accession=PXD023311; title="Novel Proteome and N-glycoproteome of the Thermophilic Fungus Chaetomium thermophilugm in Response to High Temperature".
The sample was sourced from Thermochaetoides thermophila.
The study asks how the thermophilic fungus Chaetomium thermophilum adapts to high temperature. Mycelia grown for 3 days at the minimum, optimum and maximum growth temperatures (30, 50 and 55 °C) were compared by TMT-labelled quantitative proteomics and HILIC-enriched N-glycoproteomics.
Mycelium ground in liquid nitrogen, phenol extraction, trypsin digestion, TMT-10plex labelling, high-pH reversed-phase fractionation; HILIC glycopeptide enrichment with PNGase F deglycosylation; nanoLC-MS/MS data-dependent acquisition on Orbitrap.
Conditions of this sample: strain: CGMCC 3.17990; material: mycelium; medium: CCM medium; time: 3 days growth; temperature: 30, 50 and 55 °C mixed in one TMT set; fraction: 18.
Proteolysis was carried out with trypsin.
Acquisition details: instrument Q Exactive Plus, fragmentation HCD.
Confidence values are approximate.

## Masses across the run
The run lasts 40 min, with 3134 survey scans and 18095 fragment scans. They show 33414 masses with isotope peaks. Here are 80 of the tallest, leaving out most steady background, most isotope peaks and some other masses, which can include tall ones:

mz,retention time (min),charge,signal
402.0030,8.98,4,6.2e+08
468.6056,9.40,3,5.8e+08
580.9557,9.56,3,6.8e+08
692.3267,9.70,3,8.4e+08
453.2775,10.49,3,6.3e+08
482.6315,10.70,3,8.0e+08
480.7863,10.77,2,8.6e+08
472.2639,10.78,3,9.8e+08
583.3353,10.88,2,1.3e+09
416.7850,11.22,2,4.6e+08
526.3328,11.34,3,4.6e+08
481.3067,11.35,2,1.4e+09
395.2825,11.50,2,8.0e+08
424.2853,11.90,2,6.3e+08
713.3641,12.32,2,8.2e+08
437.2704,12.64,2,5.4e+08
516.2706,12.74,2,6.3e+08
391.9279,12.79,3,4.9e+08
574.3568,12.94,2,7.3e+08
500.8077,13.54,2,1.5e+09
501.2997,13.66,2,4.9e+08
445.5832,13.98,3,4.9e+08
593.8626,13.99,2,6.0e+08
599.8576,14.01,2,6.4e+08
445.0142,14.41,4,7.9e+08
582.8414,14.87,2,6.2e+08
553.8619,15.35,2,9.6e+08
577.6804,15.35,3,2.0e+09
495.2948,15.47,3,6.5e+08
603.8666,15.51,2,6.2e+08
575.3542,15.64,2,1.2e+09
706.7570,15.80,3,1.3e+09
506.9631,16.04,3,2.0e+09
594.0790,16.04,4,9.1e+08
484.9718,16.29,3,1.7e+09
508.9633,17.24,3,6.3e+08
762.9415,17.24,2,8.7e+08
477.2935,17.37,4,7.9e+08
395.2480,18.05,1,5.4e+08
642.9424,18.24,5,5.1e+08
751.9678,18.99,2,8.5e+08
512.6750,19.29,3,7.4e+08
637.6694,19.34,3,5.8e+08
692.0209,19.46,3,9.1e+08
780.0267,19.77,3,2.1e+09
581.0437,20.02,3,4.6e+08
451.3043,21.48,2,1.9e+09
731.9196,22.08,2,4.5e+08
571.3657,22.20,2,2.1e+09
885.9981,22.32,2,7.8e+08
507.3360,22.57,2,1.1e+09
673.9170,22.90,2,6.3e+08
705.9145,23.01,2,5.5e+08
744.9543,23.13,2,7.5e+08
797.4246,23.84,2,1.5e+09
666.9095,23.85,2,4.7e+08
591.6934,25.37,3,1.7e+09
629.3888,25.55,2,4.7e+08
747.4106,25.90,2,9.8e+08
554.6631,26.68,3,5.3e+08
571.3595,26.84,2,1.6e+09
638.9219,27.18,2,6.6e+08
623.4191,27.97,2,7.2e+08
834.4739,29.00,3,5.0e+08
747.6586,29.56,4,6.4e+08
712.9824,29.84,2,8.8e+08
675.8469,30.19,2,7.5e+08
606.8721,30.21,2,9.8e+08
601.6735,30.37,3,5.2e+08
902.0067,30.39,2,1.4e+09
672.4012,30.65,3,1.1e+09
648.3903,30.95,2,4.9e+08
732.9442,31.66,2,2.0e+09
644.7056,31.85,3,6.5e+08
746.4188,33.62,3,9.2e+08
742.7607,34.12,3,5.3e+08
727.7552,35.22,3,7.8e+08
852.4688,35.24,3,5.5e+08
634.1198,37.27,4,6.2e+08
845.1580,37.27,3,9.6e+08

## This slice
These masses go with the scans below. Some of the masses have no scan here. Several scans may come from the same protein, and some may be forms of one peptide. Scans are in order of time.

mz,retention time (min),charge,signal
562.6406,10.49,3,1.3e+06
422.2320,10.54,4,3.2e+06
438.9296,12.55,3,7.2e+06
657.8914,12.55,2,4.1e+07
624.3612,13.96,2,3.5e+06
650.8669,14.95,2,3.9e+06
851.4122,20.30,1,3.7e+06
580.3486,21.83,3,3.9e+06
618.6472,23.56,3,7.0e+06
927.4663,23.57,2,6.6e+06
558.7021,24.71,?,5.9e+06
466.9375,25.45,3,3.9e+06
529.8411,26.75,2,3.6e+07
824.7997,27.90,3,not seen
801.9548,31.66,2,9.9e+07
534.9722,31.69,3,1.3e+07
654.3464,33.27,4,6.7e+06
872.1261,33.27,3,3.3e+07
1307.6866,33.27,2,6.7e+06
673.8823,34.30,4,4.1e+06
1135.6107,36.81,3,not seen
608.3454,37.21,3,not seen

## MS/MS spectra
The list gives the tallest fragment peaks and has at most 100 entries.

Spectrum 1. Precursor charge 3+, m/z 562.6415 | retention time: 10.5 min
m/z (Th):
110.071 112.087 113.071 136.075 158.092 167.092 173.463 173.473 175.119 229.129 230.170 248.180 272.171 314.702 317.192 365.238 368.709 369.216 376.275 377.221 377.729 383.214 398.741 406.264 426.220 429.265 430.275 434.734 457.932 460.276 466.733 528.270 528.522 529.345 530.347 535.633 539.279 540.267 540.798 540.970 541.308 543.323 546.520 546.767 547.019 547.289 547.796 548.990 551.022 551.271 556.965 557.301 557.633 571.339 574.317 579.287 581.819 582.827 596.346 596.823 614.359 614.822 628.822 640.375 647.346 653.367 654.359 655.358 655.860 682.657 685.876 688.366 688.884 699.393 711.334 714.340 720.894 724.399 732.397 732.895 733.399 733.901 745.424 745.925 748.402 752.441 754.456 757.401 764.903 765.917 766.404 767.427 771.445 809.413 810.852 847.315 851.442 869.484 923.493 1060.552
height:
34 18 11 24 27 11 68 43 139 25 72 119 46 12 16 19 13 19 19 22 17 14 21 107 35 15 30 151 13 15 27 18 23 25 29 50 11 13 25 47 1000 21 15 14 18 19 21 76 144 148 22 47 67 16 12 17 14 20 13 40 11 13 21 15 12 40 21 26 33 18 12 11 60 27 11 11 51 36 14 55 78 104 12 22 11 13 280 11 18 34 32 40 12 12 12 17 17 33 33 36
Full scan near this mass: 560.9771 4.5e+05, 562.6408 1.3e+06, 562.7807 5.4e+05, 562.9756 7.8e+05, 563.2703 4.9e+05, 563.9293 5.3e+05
Proposed peptide: [+229.1629]-M[+15.9949]FHRDPQVLAAR 99%
Protein: Uncharacterized protein (CTHT_0069900, G0SHG1, Chaetomium thermophilum)
Marked peaks: 110.071 H immonium, 112.087 R-NH3 immonium, 158.092 y1-NH3, 175.119 y1, 229.129 y2-NH3, 230.170 intact tag, 317.192 y3, 369.216 y7-NH3(2+), 377.729 y7(2+), 430.275 y4, 460.276 b2-CH4SO, 466.733 b5(2+), 529.345 y5, 541.308 parent-CH4SO(3+), 556.965 parent-NH3(3+), 579.287 b7(2+), 581.819 y10(2+), 628.822 b8(2+), 640.375 y6-NH3, 655.358 y11(2+), 655.860 y11(2+) M+1, 754.456 y7, 869.484 y8

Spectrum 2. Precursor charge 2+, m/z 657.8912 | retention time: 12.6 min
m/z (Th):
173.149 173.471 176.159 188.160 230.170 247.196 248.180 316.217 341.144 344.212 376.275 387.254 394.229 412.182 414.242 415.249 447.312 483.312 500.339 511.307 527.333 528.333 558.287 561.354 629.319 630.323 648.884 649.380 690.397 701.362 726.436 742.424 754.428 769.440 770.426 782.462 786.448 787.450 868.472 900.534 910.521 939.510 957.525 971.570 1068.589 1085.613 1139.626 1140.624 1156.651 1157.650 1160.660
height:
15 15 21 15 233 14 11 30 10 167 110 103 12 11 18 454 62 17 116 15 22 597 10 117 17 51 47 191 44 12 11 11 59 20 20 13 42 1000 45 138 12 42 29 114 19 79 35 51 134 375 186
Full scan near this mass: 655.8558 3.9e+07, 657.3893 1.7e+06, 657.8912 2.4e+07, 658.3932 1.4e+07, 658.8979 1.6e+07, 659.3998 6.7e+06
Proposed peptide: [+229.1629]-NALPENAK[+229.1629] 99%
Protein: Putative transcriptional activator hap3 protein (CTHT_0053940, G0SBK8, Chaetomium thermophilum)
Marked peaks: 230.170 intact tag, 316.217 a1, 341.144 internal-PEN, 344.212 b1, 376.275 y1, 387.254 a2, 394.229 y5(2+), 412.182 internal-PENA, 415.249 b2, 447.312 y2, 500.339 a3, 511.307 b3-NH3, 528.333 b3, 561.354 y3, 648.884 parent-H2O(2+), 649.380 parent-NH3(2+), 690.397 y4, 726.436 a5, 754.428 b5, 769.440 y5-H2O, 770.426 y5-NH3, 787.450 y5, 868.472 b6, 900.534 y6, 939.510 b7, 971.570 y7

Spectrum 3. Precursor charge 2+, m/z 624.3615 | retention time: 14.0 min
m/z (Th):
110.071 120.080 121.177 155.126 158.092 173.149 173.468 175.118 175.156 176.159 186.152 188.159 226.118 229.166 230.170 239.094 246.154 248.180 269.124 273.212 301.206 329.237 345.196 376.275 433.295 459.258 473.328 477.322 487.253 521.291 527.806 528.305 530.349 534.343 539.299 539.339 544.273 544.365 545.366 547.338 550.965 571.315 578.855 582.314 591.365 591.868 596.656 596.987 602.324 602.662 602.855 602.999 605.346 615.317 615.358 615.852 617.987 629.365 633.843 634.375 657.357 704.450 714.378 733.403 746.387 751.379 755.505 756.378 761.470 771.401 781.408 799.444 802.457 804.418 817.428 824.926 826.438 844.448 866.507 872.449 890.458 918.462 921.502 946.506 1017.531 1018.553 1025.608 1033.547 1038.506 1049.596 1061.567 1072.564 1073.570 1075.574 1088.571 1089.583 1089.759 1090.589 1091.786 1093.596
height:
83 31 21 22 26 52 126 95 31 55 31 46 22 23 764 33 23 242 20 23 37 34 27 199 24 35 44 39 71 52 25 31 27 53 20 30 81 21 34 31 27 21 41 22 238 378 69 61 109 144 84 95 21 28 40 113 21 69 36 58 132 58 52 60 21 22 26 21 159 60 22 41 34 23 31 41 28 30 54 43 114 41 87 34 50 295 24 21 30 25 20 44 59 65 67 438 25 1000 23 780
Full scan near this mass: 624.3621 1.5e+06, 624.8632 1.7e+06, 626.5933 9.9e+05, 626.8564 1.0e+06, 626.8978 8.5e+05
Proposed peptide: [+229.1629]-PC[+57.0215]GLGGTK[+229.1629] 99%
Protein: GTP-binding protein RHO3 (CTHT_0001180, G0RZ01, Chaetomium thermophilum)
Marked peaks: 230.170 intact tag, 376.275 y1, 459.258 a2, 477.322 y2, 487.253 b2, 534.343 y3, 544.273 b3, 591.365 y4, 615.358 parent-H2O(2+), 615.852 parent-NH3(2+), 629.365 a4, 657.357 b4, 704.450 y5, 714.378 b5, 761.470 y6, 771.401 b6, 844.448 a7, 872.449 b7, 921.502 y7

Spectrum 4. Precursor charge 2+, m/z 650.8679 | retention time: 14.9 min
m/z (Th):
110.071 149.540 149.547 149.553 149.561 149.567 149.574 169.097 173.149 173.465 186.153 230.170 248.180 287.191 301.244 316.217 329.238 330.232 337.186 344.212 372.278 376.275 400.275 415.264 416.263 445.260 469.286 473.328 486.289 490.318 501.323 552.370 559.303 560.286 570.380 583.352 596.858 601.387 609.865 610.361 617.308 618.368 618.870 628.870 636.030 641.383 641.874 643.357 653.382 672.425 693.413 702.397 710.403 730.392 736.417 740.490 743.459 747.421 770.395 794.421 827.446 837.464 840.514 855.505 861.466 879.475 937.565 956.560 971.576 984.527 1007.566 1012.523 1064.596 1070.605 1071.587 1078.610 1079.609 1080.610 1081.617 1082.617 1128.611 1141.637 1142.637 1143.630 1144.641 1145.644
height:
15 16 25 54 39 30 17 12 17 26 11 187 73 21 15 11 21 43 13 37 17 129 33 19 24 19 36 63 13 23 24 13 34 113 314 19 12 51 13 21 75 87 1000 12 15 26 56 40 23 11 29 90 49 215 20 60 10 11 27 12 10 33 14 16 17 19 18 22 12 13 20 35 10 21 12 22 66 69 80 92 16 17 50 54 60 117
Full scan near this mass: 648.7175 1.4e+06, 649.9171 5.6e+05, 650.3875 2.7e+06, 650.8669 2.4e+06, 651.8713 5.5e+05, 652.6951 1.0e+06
Proposed peptide: [+229.1629]-GLTM[+15.9949]YNK[+229.1629] 90%
Protein: Uncharacterized protein (CTHT_0069900, G0SHG1, Chaetomium thermophilum)
Marked peaks: 230.170 intact tag, 287.191 b1, 372.278 a2, 376.275 y1, 400.275 b2, 473.328 a3, 490.318 y2, 501.323 b3, 618.870 parent-CH4SO(2+), 653.382 y3, 736.417 y4-CH4SO, 747.421 b5-CH4SO, 837.464 y5-CH4SO, 861.466 b6-CH4SO
Likely interfering peptide: [+229.1629]-QSNPNLEPPAAPQK[+229.1629] (3+, m/z 650.36): 445.260 b2, 559.303 b3, 601.387 y3, 672.425 y4, 743.459 y5, 770.395 b5, 840.514 y6, 937.565 y7, 1012.523 b7

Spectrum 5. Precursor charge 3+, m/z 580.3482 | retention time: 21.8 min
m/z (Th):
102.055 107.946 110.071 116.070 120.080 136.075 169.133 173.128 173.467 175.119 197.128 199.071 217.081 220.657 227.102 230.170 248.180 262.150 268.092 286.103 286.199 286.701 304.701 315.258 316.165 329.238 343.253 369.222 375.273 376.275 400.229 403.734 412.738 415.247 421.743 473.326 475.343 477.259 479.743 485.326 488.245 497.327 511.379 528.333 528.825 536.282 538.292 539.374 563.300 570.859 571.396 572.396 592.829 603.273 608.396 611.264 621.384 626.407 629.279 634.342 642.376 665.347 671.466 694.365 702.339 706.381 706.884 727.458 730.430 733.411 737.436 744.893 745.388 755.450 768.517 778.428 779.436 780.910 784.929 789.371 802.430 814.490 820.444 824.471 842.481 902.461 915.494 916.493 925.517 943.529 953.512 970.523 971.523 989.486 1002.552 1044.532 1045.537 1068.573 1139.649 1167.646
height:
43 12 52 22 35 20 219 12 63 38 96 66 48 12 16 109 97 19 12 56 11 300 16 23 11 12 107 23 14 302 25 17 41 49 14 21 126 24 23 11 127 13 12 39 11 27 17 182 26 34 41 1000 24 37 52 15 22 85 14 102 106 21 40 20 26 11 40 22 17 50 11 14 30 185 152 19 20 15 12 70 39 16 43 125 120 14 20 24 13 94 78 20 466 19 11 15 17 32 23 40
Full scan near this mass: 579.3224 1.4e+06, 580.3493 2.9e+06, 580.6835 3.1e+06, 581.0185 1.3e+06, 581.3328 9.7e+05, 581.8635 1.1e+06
Proposed peptide: [+229.1629]-LPVSESEPVPVK[+229.1629] 99%
Protein: Glutamate--tRNA ligase, mitochondrial (CTHT_0026980, G0S6V2, Chaetomium thermophilum)
Marked peaks: 102.055 E immonium, 169.133 internal-PV-CO, 197.128 internal-PV, 199.071 internal-SE-H2O, 217.081 internal-SE, 227.102 internal-EP, 230.170 intact tag, 286.701 y3(2+), 315.258 a1, 343.253 b1, 376.275 y1, 475.343 y2, 511.379 a3, 539.374 b3, 572.396 y3, 608.396 b4-H2O, 626.407 b4, 629.279 internal-PVSESE, 671.466 y4, 727.458 a5, 737.436 b5-H2O, 755.450 b5, 768.517 y5, 814.490 a6, 824.471 b6-H2O, 842.481 b6, 943.529 a7, 953.512 b7-H2O, 971.523 b7, 1068.573 b8, 1139.649 a9, 1167.646 b9

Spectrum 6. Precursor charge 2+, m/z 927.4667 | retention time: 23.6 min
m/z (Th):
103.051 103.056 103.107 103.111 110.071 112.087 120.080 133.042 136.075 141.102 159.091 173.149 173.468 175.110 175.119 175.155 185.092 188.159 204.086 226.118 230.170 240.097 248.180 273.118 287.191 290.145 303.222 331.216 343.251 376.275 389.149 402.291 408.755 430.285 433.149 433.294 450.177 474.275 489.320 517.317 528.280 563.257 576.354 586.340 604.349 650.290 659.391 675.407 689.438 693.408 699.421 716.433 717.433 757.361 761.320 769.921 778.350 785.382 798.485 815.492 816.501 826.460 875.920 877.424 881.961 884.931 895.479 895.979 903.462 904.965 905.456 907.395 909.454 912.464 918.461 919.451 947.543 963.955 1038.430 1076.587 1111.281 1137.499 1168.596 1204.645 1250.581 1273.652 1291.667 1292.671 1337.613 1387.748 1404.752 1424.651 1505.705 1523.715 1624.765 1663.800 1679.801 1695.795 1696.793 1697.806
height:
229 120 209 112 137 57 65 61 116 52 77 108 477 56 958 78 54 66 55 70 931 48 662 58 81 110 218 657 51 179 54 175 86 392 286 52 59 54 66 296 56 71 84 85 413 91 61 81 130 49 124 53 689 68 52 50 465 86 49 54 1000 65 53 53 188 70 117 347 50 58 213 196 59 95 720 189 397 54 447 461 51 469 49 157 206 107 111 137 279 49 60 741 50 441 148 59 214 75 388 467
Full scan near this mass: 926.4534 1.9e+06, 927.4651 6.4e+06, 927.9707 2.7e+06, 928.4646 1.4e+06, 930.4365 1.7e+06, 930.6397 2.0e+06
Proposed peptide: [+229.1629]-TVSSLVMEQSIC[+57.0215]DR 99%
Protein: Uncharacterized protein (CTHT_0057800, G0SCM9, Chaetomium thermophilum)
Marked peaks: 112.087 R-NH3 immonium, 133.042 C(cam) immonium, 175.119 y1, 230.170 intact tag, 273.118 y2-NH3, 290.145 y2, 303.222 a1, 331.216 b1, 389.149 internal-MEQ, 402.291 a2, 430.285 b2, 433.149 y3-NH3, 450.177 y3, 489.320 a3, 517.317 b3, 563.257 y4, 576.354 a4, 586.340 b4-H2O, 604.349 b4, 650.290 y5, 689.438 a5, 699.421 b5-H2O, 717.433 b5, 761.320 y6-NH3, 778.350 y6, 798.485 b6-H2O, 816.501 b6, 907.395 y7, 918.461 parent-H2O(2+), 947.543 b7, 1038.430 y8, 1076.587 b8, 1137.499 y9, 1204.645 b9, 1250.581 y10, 1273.652 b10-H2O, 1291.667 b10, 1292.671 b10 M+1, 1337.613 y11, 1404.752 b11, 1424.651 y12, 1505.705 y13-H2O, 1523.715 y13, 1679.801 b13

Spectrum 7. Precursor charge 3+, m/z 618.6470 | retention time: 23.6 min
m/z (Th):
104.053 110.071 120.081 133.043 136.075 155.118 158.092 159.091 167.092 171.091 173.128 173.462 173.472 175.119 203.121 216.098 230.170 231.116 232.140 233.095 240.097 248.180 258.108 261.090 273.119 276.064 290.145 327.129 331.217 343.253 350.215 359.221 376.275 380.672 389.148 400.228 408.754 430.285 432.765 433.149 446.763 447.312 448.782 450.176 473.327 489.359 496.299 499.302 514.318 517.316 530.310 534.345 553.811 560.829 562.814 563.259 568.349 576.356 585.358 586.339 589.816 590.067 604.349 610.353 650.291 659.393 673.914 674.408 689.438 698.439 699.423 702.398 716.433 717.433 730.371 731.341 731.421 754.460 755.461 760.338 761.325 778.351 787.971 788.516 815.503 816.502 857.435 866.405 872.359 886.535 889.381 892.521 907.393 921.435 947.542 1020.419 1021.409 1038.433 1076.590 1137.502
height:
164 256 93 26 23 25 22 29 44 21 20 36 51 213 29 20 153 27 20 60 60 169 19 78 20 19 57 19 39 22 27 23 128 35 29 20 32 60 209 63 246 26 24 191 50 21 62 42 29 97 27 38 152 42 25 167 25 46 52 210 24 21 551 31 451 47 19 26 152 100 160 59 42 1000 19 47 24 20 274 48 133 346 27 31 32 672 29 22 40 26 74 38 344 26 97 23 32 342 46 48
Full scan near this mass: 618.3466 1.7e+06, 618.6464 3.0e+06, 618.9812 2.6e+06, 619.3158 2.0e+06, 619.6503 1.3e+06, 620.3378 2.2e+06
The same neutral mass as scan 6, in a different charge state and at about the same time. The peaks in common include scan 6's y2, y3, y4, y5, y6, y7, y8 and y9.
Proposed peptide: [+229.1629]-TVSSLVMEQSIC[+57.0215]DR 99%
Protein: Uncharacterized protein (CTHT_0057800, G0SCM9, Chaetomium thermophilum)
Marked peaks: 104.053 M immonium, 133.043 C(cam) immonium, 158.092 y1-NH3, 175.119 y1, 203.121 internal-VM-CO, 216.098 internal-QS, 230.170 intact tag, 231.116 internal-VM, 233.095 internal-ME-CO, 240.097 internal-EQ-H2O, 258.108 internal-EQ, 261.090 internal-ME, 273.119 y2-NH3, 276.064 internal-C[+57.0215]D, 290.145 y2, 331.217 b1, 380.672 y6-H2O(2+), 389.148 internal-MEQ, 430.285 b2, 433.149 y3-NH3, 450.176 y3, 499.302 b3-H2O, 517.316 b3, 563.259 y4, 576.356 a4, 586.339 b4-H2O, 604.349 b4, 650.291 y5, 689.438 a5, 699.423 b5-H2O, 717.433 b5, 760.338 y6-H2O, 761.325 y6-NH3, 778.351 y6, 816.502 b6, 889.381 y7-H2O, 907.393 y7, 947.542 b7, 1020.419 y8-H2O, 1021.409 y8-NH3, 1038.433 y8, 1076.590 b8, 1137.502 y9

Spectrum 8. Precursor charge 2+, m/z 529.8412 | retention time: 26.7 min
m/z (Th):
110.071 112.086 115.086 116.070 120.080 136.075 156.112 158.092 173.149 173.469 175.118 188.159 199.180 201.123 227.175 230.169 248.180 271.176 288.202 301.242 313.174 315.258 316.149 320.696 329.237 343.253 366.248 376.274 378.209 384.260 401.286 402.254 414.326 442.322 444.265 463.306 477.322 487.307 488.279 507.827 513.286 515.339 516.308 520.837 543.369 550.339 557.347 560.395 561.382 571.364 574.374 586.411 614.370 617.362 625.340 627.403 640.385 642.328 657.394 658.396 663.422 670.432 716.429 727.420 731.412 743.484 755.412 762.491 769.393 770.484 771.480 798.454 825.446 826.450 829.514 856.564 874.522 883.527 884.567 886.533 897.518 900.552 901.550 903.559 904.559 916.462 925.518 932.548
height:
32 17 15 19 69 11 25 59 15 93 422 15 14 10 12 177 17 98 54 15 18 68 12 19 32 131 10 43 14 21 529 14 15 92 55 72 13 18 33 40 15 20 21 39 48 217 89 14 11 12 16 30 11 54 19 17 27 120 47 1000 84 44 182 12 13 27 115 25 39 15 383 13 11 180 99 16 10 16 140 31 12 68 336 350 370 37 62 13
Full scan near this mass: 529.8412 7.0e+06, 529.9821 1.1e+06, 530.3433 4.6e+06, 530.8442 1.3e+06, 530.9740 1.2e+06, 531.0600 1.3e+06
Proposed peptide: [+229.1629]-LVTDILR 99%
Protein: Uncharacterized protein (CTHT_0069900, G0SHG1, Chaetomium thermophilum)
Marked peaks: 112.086 R-NH3 immonium, 158.092 y1-NH3, 175.118 y1, 199.180 internal-IL-CO, 201.123 internal-VT, 227.175 internal-IL, 230.169 intact tag, 271.176 y2-NH3, 288.202 y2, 315.258 a1, 316.149 internal-VTD, 343.253 b1, 384.260 y3-NH3, 401.286 y3, 414.326 a2, 442.322 b2, 516.308 y4, 520.837 parent-H2O(2+), 543.369 b3, 617.362 y5, 640.385 b4-H2O, 658.396 b4, 716.429 y6, 743.484 a5, 771.480 b5, 856.564 a6, 884.567 b6

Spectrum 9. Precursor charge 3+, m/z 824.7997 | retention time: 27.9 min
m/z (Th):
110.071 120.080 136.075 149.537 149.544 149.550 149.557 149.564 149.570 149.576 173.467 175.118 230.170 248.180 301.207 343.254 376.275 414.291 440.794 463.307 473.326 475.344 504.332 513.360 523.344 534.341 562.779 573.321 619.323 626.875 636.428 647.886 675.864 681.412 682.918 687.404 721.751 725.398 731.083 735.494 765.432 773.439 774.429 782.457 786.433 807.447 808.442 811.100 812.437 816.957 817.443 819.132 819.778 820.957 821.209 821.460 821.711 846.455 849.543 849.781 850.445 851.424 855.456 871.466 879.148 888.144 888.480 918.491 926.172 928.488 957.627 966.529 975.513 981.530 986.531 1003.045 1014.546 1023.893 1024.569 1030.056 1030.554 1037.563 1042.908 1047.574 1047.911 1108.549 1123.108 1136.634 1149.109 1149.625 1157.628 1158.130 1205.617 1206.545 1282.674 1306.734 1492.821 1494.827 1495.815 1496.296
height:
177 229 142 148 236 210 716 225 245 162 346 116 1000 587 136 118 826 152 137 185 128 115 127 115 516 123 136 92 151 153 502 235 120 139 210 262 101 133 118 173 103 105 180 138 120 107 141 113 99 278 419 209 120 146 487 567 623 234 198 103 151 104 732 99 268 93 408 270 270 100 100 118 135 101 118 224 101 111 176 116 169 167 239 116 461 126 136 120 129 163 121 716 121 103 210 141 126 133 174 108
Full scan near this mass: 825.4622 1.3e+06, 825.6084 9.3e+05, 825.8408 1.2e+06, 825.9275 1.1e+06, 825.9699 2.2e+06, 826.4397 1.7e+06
Proposed peptide: no confident match

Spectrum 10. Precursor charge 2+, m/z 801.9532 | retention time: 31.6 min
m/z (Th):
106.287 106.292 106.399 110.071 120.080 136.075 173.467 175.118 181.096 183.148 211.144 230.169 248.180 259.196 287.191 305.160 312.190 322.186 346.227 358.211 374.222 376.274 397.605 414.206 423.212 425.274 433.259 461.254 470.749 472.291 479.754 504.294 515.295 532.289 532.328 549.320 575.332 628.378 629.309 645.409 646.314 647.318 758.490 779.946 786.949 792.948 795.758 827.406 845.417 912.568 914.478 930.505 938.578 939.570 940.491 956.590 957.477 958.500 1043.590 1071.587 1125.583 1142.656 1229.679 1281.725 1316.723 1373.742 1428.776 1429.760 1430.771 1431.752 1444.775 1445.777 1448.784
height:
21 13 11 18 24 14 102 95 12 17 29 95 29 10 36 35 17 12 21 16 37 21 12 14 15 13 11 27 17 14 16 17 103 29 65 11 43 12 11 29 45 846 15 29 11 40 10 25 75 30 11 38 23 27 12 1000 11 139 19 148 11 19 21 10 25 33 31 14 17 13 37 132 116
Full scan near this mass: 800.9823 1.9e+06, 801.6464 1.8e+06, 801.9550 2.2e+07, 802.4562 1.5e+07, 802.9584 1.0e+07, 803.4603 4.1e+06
Proposed peptide: [+229.1629]-GSSADPTLLPLFR 99%
Protein: Putative calcium ion binding protein (CTHT_0009800, G0S0F1, Chaetomium thermophilum)
Marked peaks: 120.080 F immonium, 175.118 y1, 183.148 internal-LP-CO, 211.144 internal-LP, 230.169 intact tag, 259.196 a1, 287.191 b1, 305.160 y2-NH3, 312.190 internal-PTL, 322.186 y2, 346.227 a2, 358.211 internal-PLF, 374.222 b2, 425.274 internal-PTLL, 433.259 a3, 461.254 b3, 504.294 a4, 515.295 y4-NH3, 532.289 b4, 532.328 y4, 628.378 y5-NH3, 629.309 b5-H2O, 645.409 y5, 647.318 b5, 758.490 y6, 792.948 parent-H2O(2+), 827.406 b7-H2O, 845.417 b7, 930.505 a8, 938.578 y8-H2O, 939.570 y8-NH3, 940.491 b8-H2O, 956.590 y8, 958.500 b8, 1043.590 a9, 1071.587 b9, 1142.656 y10, 1229.679 y11, 1281.725 b11, 1316.723 y12, 1428.776 b12

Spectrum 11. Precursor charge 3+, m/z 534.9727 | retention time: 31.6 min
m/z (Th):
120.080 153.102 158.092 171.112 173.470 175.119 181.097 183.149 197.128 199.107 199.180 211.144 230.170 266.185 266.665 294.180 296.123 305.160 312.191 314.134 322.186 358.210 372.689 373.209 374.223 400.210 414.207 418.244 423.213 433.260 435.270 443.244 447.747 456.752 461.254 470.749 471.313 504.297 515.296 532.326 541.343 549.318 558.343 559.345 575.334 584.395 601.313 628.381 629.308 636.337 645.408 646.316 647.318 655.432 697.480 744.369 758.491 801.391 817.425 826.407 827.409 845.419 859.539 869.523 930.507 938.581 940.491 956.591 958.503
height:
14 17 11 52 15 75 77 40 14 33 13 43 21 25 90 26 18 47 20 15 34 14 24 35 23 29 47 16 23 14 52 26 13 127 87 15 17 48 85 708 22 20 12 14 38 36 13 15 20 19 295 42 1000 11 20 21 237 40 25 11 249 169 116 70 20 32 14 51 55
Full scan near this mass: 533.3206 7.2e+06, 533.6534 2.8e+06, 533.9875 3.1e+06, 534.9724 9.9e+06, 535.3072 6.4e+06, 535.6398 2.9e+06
Same neutral mass as scan 10, at another charge and at about the same time. Shared peaks include scan 10's b7, b8, y1, y2, y4, y5, y6 and y8.
Proposed peptide: [+229.1629]-GSSADPTLLPLFR 99%
Protein: Putative calcium ion binding protein (CTHT_0009800, G0S0F1, Chaetomium thermophilum)
Marked peaks: 120.080 F immonium, 158.092 y1-NH3, 171.112 internal-PT-CO, 175.119 y1, 181.097 internal-PT-H2O, 183.149 internal-LP-CO, 199.107 internal-PT, 211.144 internal-LP, 230.170 intact tag, 266.665 y4(2+), 294.180 internal-PTL-H2O, 296.123 internal-DPT-H2O, 305.160 y2-NH3, 312.191 internal-PTL, 314.134 internal-DPT, 322.186 y2, 358.210 internal-PLF, 374.223 b2, 418.244 y3-NH3, 433.260 a3, 435.270 y3, 443.244 b3-H2O, 461.254 b3, 515.296 y4-NH3, 532.326 y4, 628.381 y5-NH3, 629.308 b5-H2O, 645.408 y5, 647.318 b5, 744.369 b6, 758.491 y6, 817.425 a7, 827.409 b7-H2O, 845.419 b7, 859.539 y7, 930.507 a8, 938.581 y8-H2O, 940.491 b8-H2O, 956.591 y8, 958.503 b8

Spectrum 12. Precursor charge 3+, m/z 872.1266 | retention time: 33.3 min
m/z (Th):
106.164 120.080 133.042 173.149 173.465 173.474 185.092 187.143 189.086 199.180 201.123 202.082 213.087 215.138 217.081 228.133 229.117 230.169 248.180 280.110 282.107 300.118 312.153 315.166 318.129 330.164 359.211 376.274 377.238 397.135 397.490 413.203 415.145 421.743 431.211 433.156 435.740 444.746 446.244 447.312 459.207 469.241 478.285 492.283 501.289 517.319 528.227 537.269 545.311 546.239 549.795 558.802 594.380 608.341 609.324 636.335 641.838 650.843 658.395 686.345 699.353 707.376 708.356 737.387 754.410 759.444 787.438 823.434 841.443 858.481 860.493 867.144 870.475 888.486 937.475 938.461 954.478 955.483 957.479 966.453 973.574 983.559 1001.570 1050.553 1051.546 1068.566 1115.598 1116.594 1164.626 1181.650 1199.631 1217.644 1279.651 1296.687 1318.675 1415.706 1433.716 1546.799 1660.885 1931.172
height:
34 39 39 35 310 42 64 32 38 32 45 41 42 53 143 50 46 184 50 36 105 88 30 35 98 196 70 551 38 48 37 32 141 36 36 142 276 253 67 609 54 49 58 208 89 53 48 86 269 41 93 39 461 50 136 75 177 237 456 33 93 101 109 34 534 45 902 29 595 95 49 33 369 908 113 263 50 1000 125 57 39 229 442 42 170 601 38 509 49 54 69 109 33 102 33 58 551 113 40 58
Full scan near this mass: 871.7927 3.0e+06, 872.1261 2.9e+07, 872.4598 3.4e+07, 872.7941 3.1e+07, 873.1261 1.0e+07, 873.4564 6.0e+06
Proposed peptide: [+229.1629]-ESVLETIDTTDIINSC[+57.0215]FAK[+229.1629] 99%
Protein: Uncharacterized protein (CTHT_0018540, G0S2U7, Chaetomium thermophilum)
Marked peaks: 120.080 F immonium, 133.042 C(cam) immonium, 187.143 internal-TI-CO, 189.086 internal-DT-CO, 201.123 internal-ID-CO, 202.082 internal-NS, 215.138 internal-TI, 217.081 internal-DT, 228.133 internal-IN, 229.117 internal-ID, 230.169 intact tag, 300.118 internal-DTT-H2O, 312.153 internal-TID-H2O, 315.166 internal-INS, 318.129 internal-DTT, 330.164 internal-TID, 359.211 b1, 376.274 y1, 431.211 internal-TIDT, 433.156 internal-DTTD, 446.244 b2, 447.312 y2, 459.207 internal-ETID, 469.241 y6-H2O(2+), 517.319 a3, 545.311 b3, 594.380 y3, 658.395 b4, 737.387 y4-NH3, 754.410 y4, 759.444 a5, 787.438 b5, 823.434 y5-H2O, 841.443 y5, 860.493 a6, 870.475 b6-H2O, 888.486 b6, 937.475 y6-H2O, 938.461 y6-NH3, 955.483 y6, 973.574 a7, 983.559 b7-H2O, 1001.570 b7, 1050.553 y7-H2O, 1051.546 y7-NH3, 1068.566 y7, 1116.594 b8, 1164.626 y8-NH3, 1181.650 y8, 1199.631 b9-H2O, 1217.644 b9, 1279.651 y9-NH3, 1296.687 y9, 1415.706 b11-H2O, 1433.716 b11, 1546.799 b12

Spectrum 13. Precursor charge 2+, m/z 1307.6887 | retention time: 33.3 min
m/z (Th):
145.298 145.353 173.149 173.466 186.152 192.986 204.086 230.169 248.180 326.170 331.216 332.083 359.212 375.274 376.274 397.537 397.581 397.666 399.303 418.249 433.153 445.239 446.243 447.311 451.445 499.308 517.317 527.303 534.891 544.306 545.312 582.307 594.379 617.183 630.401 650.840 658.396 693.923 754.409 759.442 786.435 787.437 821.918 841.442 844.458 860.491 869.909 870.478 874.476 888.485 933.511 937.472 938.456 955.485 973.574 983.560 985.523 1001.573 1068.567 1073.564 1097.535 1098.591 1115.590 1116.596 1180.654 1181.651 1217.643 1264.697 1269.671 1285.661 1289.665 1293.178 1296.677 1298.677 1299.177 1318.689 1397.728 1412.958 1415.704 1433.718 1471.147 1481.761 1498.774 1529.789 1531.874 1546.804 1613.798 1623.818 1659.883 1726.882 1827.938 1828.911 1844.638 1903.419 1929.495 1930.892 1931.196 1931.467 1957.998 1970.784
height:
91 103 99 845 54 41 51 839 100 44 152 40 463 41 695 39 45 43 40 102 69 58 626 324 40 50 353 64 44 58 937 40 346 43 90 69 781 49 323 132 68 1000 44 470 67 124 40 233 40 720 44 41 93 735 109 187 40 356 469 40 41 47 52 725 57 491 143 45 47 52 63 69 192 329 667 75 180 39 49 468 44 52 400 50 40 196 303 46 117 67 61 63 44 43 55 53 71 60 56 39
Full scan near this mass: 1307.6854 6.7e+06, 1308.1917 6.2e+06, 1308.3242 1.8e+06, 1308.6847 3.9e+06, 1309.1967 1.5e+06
Same neutral mass as scan 12, in a different charge state and at about the same time. Recurring here: scan 12's y2, y3, y4, y5, y6, y7, y8 and y9.
Proposed peptide: [+229.1629]-ESVLETIDTTDIINSC[+57.0215]FAK[+229.1629] 99%
Protein: Uncharacterized protein (CTHT_0018540, G0S2U7, Chaetomium thermophilum)
Marked peaks: 230.169 intact tag, 331.216 a1, 359.212 b1, 376.274 y1, 418.249 a2, 433.153 internal-DTTD, 446.243 b2, 447.311 y2, 517.317 a3, 527.303 b3-H2O, 545.312 b3, 594.379 y3, 630.401 a4, 658.396 b4, 754.409 y4, 759.442 a5, 787.437 b5, 841.442 y5, 860.491 a6, 870.478 b6-H2O, 888.485 b6, 937.472 y6-H2O, 938.456 y6-NH3, 955.485 y6, 973.574 a7, 983.560 b7-H2O, 1001.573 b7, 1068.567 y7, 1098.591 b8-H2O, 1116.596 b8, 1181.651 y8, 1217.643 b9, 1296.677 y9, 1298.677 parent-H2O(2+), 1299.177 parent-NH3(2+), 1318.689 b10, 1397.728 y10, 1415.704 b11-H2O, 1433.718 b11, 1498.774 y11, 1546.804 b12, 1613.798 y12, 1659.883 b13, 1726.882 y13, 1827.938 y14

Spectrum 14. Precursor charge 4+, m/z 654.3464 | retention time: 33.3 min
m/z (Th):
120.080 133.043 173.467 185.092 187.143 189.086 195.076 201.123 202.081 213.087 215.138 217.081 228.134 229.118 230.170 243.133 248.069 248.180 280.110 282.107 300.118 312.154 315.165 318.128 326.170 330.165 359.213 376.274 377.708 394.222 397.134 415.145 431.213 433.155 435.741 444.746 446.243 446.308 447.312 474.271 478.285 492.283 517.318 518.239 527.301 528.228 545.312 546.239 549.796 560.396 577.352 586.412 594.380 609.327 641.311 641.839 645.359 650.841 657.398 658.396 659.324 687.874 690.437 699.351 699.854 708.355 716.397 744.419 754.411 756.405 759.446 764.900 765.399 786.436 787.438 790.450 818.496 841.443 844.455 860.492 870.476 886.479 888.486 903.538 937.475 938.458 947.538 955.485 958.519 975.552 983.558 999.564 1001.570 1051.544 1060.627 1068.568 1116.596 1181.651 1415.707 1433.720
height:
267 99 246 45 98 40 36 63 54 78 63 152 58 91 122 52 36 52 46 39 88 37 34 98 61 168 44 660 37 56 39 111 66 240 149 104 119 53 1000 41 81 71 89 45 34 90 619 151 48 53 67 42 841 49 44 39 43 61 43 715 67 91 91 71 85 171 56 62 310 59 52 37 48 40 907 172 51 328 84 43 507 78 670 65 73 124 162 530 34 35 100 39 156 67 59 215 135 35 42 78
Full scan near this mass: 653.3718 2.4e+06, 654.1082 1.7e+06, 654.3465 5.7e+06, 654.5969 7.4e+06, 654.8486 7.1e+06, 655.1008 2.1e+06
Same neutral mass as scan 12, in a different charge state and at about the same time. Shared peaks include scan 12's y1, y2, y3, y4, y5, y6, y7 and y8.
Proposed peptide: [+229.1629]-ESVLETIDTTDIINSC[+57.0215]FAK[+229.1629] 99%
Protein: Uncharacterized protein (CTHT_0018540, G0S2U7, Chaetomium thermophilum)
Marked peaks: 120.080 F immonium, 133.043 C(cam) immonium, 187.143 internal-TI-CO, 189.086 internal-DT-CO, 201.123 internal-ID-CO, 202.081 internal-NS, 215.138 internal-TI, 217.081 internal-DT, 228.134 internal-IN, 229.118 internal-ID, 230.170 intact tag, 243.133 internal-LE, 248.069 internal-SC[+57.0215], 300.118 internal-DTT-H2O, 312.154 internal-TID-H2O, 315.165 internal-INS, 318.128 internal-DTT, 330.165 internal-TID, 359.213 b1, 376.274 y1, 377.708 y4(2+), 431.213 internal-TIDT, 433.155 internal-DTTD, 446.243 b2, 447.312 y2, 517.318 a3, 527.301 b3-H2O, 545.312 b3, 577.352 y3-NH3, 594.380 y3, 658.396 b4, 754.411 y4, 759.446 a5, 787.438 b5, 841.443 y5, 860.492 a6, 870.476 b6-H2O, 888.486 b6, 937.475 y6-H2O, 938.458 y6-NH3, 955.485 y6, 983.558 b7-H2O, 1001.570 b7, 1051.544 y7-NH3, 1068.568 y7, 1116.596 b8, 1181.651 y8, 1415.707 b11-H2O, 1433.720 b11

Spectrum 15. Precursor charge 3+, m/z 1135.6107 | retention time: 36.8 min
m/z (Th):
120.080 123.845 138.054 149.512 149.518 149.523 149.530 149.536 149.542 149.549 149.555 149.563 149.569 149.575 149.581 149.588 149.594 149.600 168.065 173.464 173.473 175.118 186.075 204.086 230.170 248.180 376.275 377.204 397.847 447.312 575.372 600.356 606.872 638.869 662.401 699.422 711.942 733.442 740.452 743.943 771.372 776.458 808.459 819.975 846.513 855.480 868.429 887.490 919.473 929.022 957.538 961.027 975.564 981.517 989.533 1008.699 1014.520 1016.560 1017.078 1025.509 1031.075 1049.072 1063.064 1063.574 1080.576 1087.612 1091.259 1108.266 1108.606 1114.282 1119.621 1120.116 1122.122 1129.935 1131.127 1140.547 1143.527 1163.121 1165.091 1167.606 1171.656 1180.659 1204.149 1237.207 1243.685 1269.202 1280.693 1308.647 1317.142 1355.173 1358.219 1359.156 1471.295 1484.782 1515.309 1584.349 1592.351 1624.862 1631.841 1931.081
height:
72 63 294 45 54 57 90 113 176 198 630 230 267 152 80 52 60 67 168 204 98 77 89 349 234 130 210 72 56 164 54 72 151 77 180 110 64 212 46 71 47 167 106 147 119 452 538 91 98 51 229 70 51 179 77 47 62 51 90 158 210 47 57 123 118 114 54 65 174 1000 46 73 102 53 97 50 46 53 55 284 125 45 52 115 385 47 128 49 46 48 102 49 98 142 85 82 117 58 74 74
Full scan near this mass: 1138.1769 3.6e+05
Proposed peptide: [+229.1629]-M[+15.9949]SNILDK[+229.1629]PLESAFGFISVLPGAFSAYR 99%
Protein: Chitin synthase (CTHT_0062640, G0SE66, Chaetomium thermophilum)
Marked peaks: 120.080 F immonium, 175.118 y1, 230.170 intact tag, 377.204 b1, 638.869 b7(2+), 743.943 b9(2+), 771.372 y7, 808.459 b10(2+), 868.429 y8, 887.490 b12(2+), 919.473 b6, 961.027 b13(2+), 981.517 y9, 989.533 b14(2+), 1063.064 b15(2+), 1063.574 b15(2+) M+1, 1080.576 y10, 1114.282 parent-CH4SO(3+), 1119.621 b16(2+), 1120.116 b16(2+) M+1, 1129.935 parent-NH3(3+), 1163.121 b17(2+), 1167.606 y11, 1204.149 b18-NH3(2+), 1243.685 y21(2+), 1269.202 b19(2+), 1280.693 y12, 1471.295 y25(2+), 1484.782 y14, 1631.841 y15

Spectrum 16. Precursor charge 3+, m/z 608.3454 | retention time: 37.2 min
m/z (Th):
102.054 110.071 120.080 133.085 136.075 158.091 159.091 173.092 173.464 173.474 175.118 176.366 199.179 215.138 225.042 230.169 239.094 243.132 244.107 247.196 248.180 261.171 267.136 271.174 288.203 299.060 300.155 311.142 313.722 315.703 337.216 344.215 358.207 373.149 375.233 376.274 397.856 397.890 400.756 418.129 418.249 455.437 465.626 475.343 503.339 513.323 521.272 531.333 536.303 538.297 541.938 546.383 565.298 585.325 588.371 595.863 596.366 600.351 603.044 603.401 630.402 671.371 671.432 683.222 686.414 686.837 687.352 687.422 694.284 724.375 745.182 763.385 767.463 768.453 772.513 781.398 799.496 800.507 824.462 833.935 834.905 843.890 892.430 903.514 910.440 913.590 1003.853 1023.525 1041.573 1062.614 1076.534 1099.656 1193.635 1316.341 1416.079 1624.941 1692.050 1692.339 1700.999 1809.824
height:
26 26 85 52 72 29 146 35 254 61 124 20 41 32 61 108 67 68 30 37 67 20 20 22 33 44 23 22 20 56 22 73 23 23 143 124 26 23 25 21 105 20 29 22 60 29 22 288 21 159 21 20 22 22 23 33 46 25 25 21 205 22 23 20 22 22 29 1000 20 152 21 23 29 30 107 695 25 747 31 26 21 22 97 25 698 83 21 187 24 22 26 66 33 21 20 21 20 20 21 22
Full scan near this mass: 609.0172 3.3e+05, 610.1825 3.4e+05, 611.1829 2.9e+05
Proposed peptide: [+229.1629]-STIVGLIEGWYSLR 99%
Protein: Uncharacterized protein (CTHT_0057800, G0SCM9, Chaetomium thermophilum)
Marked peaks: 102.054 E immonium, 136.075 Y immonium, 158.091 y1-NH3, 159.091 W immonium, 175.118 y1, 215.138 internal-TI, 230.169 intact tag, 243.132 internal-IE, 244.107 internal-GW, 271.174 y2-NH3, 288.203 y2, 300.155 internal-IEG, 358.207 y3-NH3, 373.149 internal-EGW, 375.233 y3, 418.249 b2, 503.339 a3, 513.323 b3-H2O, 521.272 y4-NH3, 531.333 b3, 538.297 y4, 630.402 b4, 687.422 b5, 724.375 y5, 763.385 y6-H2O, 772.513 a6, 781.398 y6, 800.507 b6, 892.430 y7-H2O, 910.440 y7, 913.590 b7, 1023.525 y8, 1099.656 b9, 1193.635 y10

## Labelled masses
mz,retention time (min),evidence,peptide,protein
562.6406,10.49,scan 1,[+229.1629]-M[+15.9949]FHRDPQVLAAR,Uncharacterized protein (G0SHG1)
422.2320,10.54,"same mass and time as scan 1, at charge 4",[+229.1629]-M[+15.9949]FHRDPQVLAAR,Uncharacterized protein (G0SHG1)
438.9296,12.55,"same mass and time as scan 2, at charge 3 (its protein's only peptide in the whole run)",[+229.1629]-NALPENAK[+229.1629],Putative transcriptional activator hap3 protein (G0SBK8) (rests on one peptide)
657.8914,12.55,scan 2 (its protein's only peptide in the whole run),[+229.1629]-NALPENAK[+229.1629],Putative transcriptional activator hap3 protein (G0SBK8) (rests on one peptide)
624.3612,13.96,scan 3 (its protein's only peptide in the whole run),[+229.1629]-PC[+57.0215]GLGGTK[+229.1629],GTP-binding protein RHO3 (G0RZ01) (rests on one peptide)
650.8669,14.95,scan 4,[+229.1629]-GLTM[+15.9949]YNK[+229.1629],Uncharacterized protein (G0SHG1)
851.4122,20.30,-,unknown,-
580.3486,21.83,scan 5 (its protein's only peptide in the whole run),[+229.1629]-LPVSESEPVPVK[+229.1629],"Glutamate--tRNA ligase, mitochondrial (G0S6V2) (rests on one peptide)"
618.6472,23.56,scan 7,[+229.1629]-TVSSLVMEQSIC[+57.0215]DR,Uncharacterized protein (G0SCM9)
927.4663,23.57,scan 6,[+229.1629]-TVSSLVMEQSIC[+57.0215]DR,Uncharacterized protein (G0SCM9)
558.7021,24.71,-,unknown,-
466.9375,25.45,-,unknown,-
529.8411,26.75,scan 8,[+229.1629]-LVTDILR,Uncharacterized protein (G0SHG1)
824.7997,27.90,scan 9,unknown,-
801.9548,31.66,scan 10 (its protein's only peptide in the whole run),[+229.1629]-GSSADPTLLPLFR,Putative calcium ion binding protein (G0S0F1) (rests on one peptide)
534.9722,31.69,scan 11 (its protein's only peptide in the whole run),[+229.1629]-GSSADPTLLPLFR,Putative calcium ion binding protein (G0S0F1) (rests on one peptide)
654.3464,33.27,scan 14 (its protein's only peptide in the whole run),[+229.1629]-ESVLETIDTTDIINSC[+57.0215]FAK[+229.1629],Uncharacterized protein (G0S2U7) (rests on one peptide)
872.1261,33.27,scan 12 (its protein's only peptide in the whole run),[+229.1629]-ESVLETIDTTDIINSC[+57.0215]FAK[+229.1629],Uncharacterized protein (G0S2U7) (rests on one peptide)
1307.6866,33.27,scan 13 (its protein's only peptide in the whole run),[+229.1629]-ESVLETIDTTDIINSC[+57.0215]FAK[+229.1629],Uncharacterized protein (G0S2U7) (rests on one peptide)
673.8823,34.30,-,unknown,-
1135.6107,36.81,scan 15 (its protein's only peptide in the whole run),[+229.1629]-M[+15.9949]SNILDK[+229.1629]PLESAFGFISVLPGAFSAYR,Chitin synthase (G0SE66) (rests on one peptide)
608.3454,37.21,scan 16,[+229.1629]-STIVGLIEGWYSLR,Uncharacterized protein (G0SCM9)

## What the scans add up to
- Scans 1, 4 and 8: 3 peptides of Uncharacterized protein (CTHT_0069900, G0SHG1, Chaetomium thermophilum). These scans cover residues 120-126, 244-255 and 371-377 of its 394 residues.
- Scans 6, 7 and 16: 2 peptides of Uncharacterized protein (CTHT_0057800, G0SCM9, Chaetomium thermophilum). These scans cover residues 440-453 and 952-965 of its 1323 residues.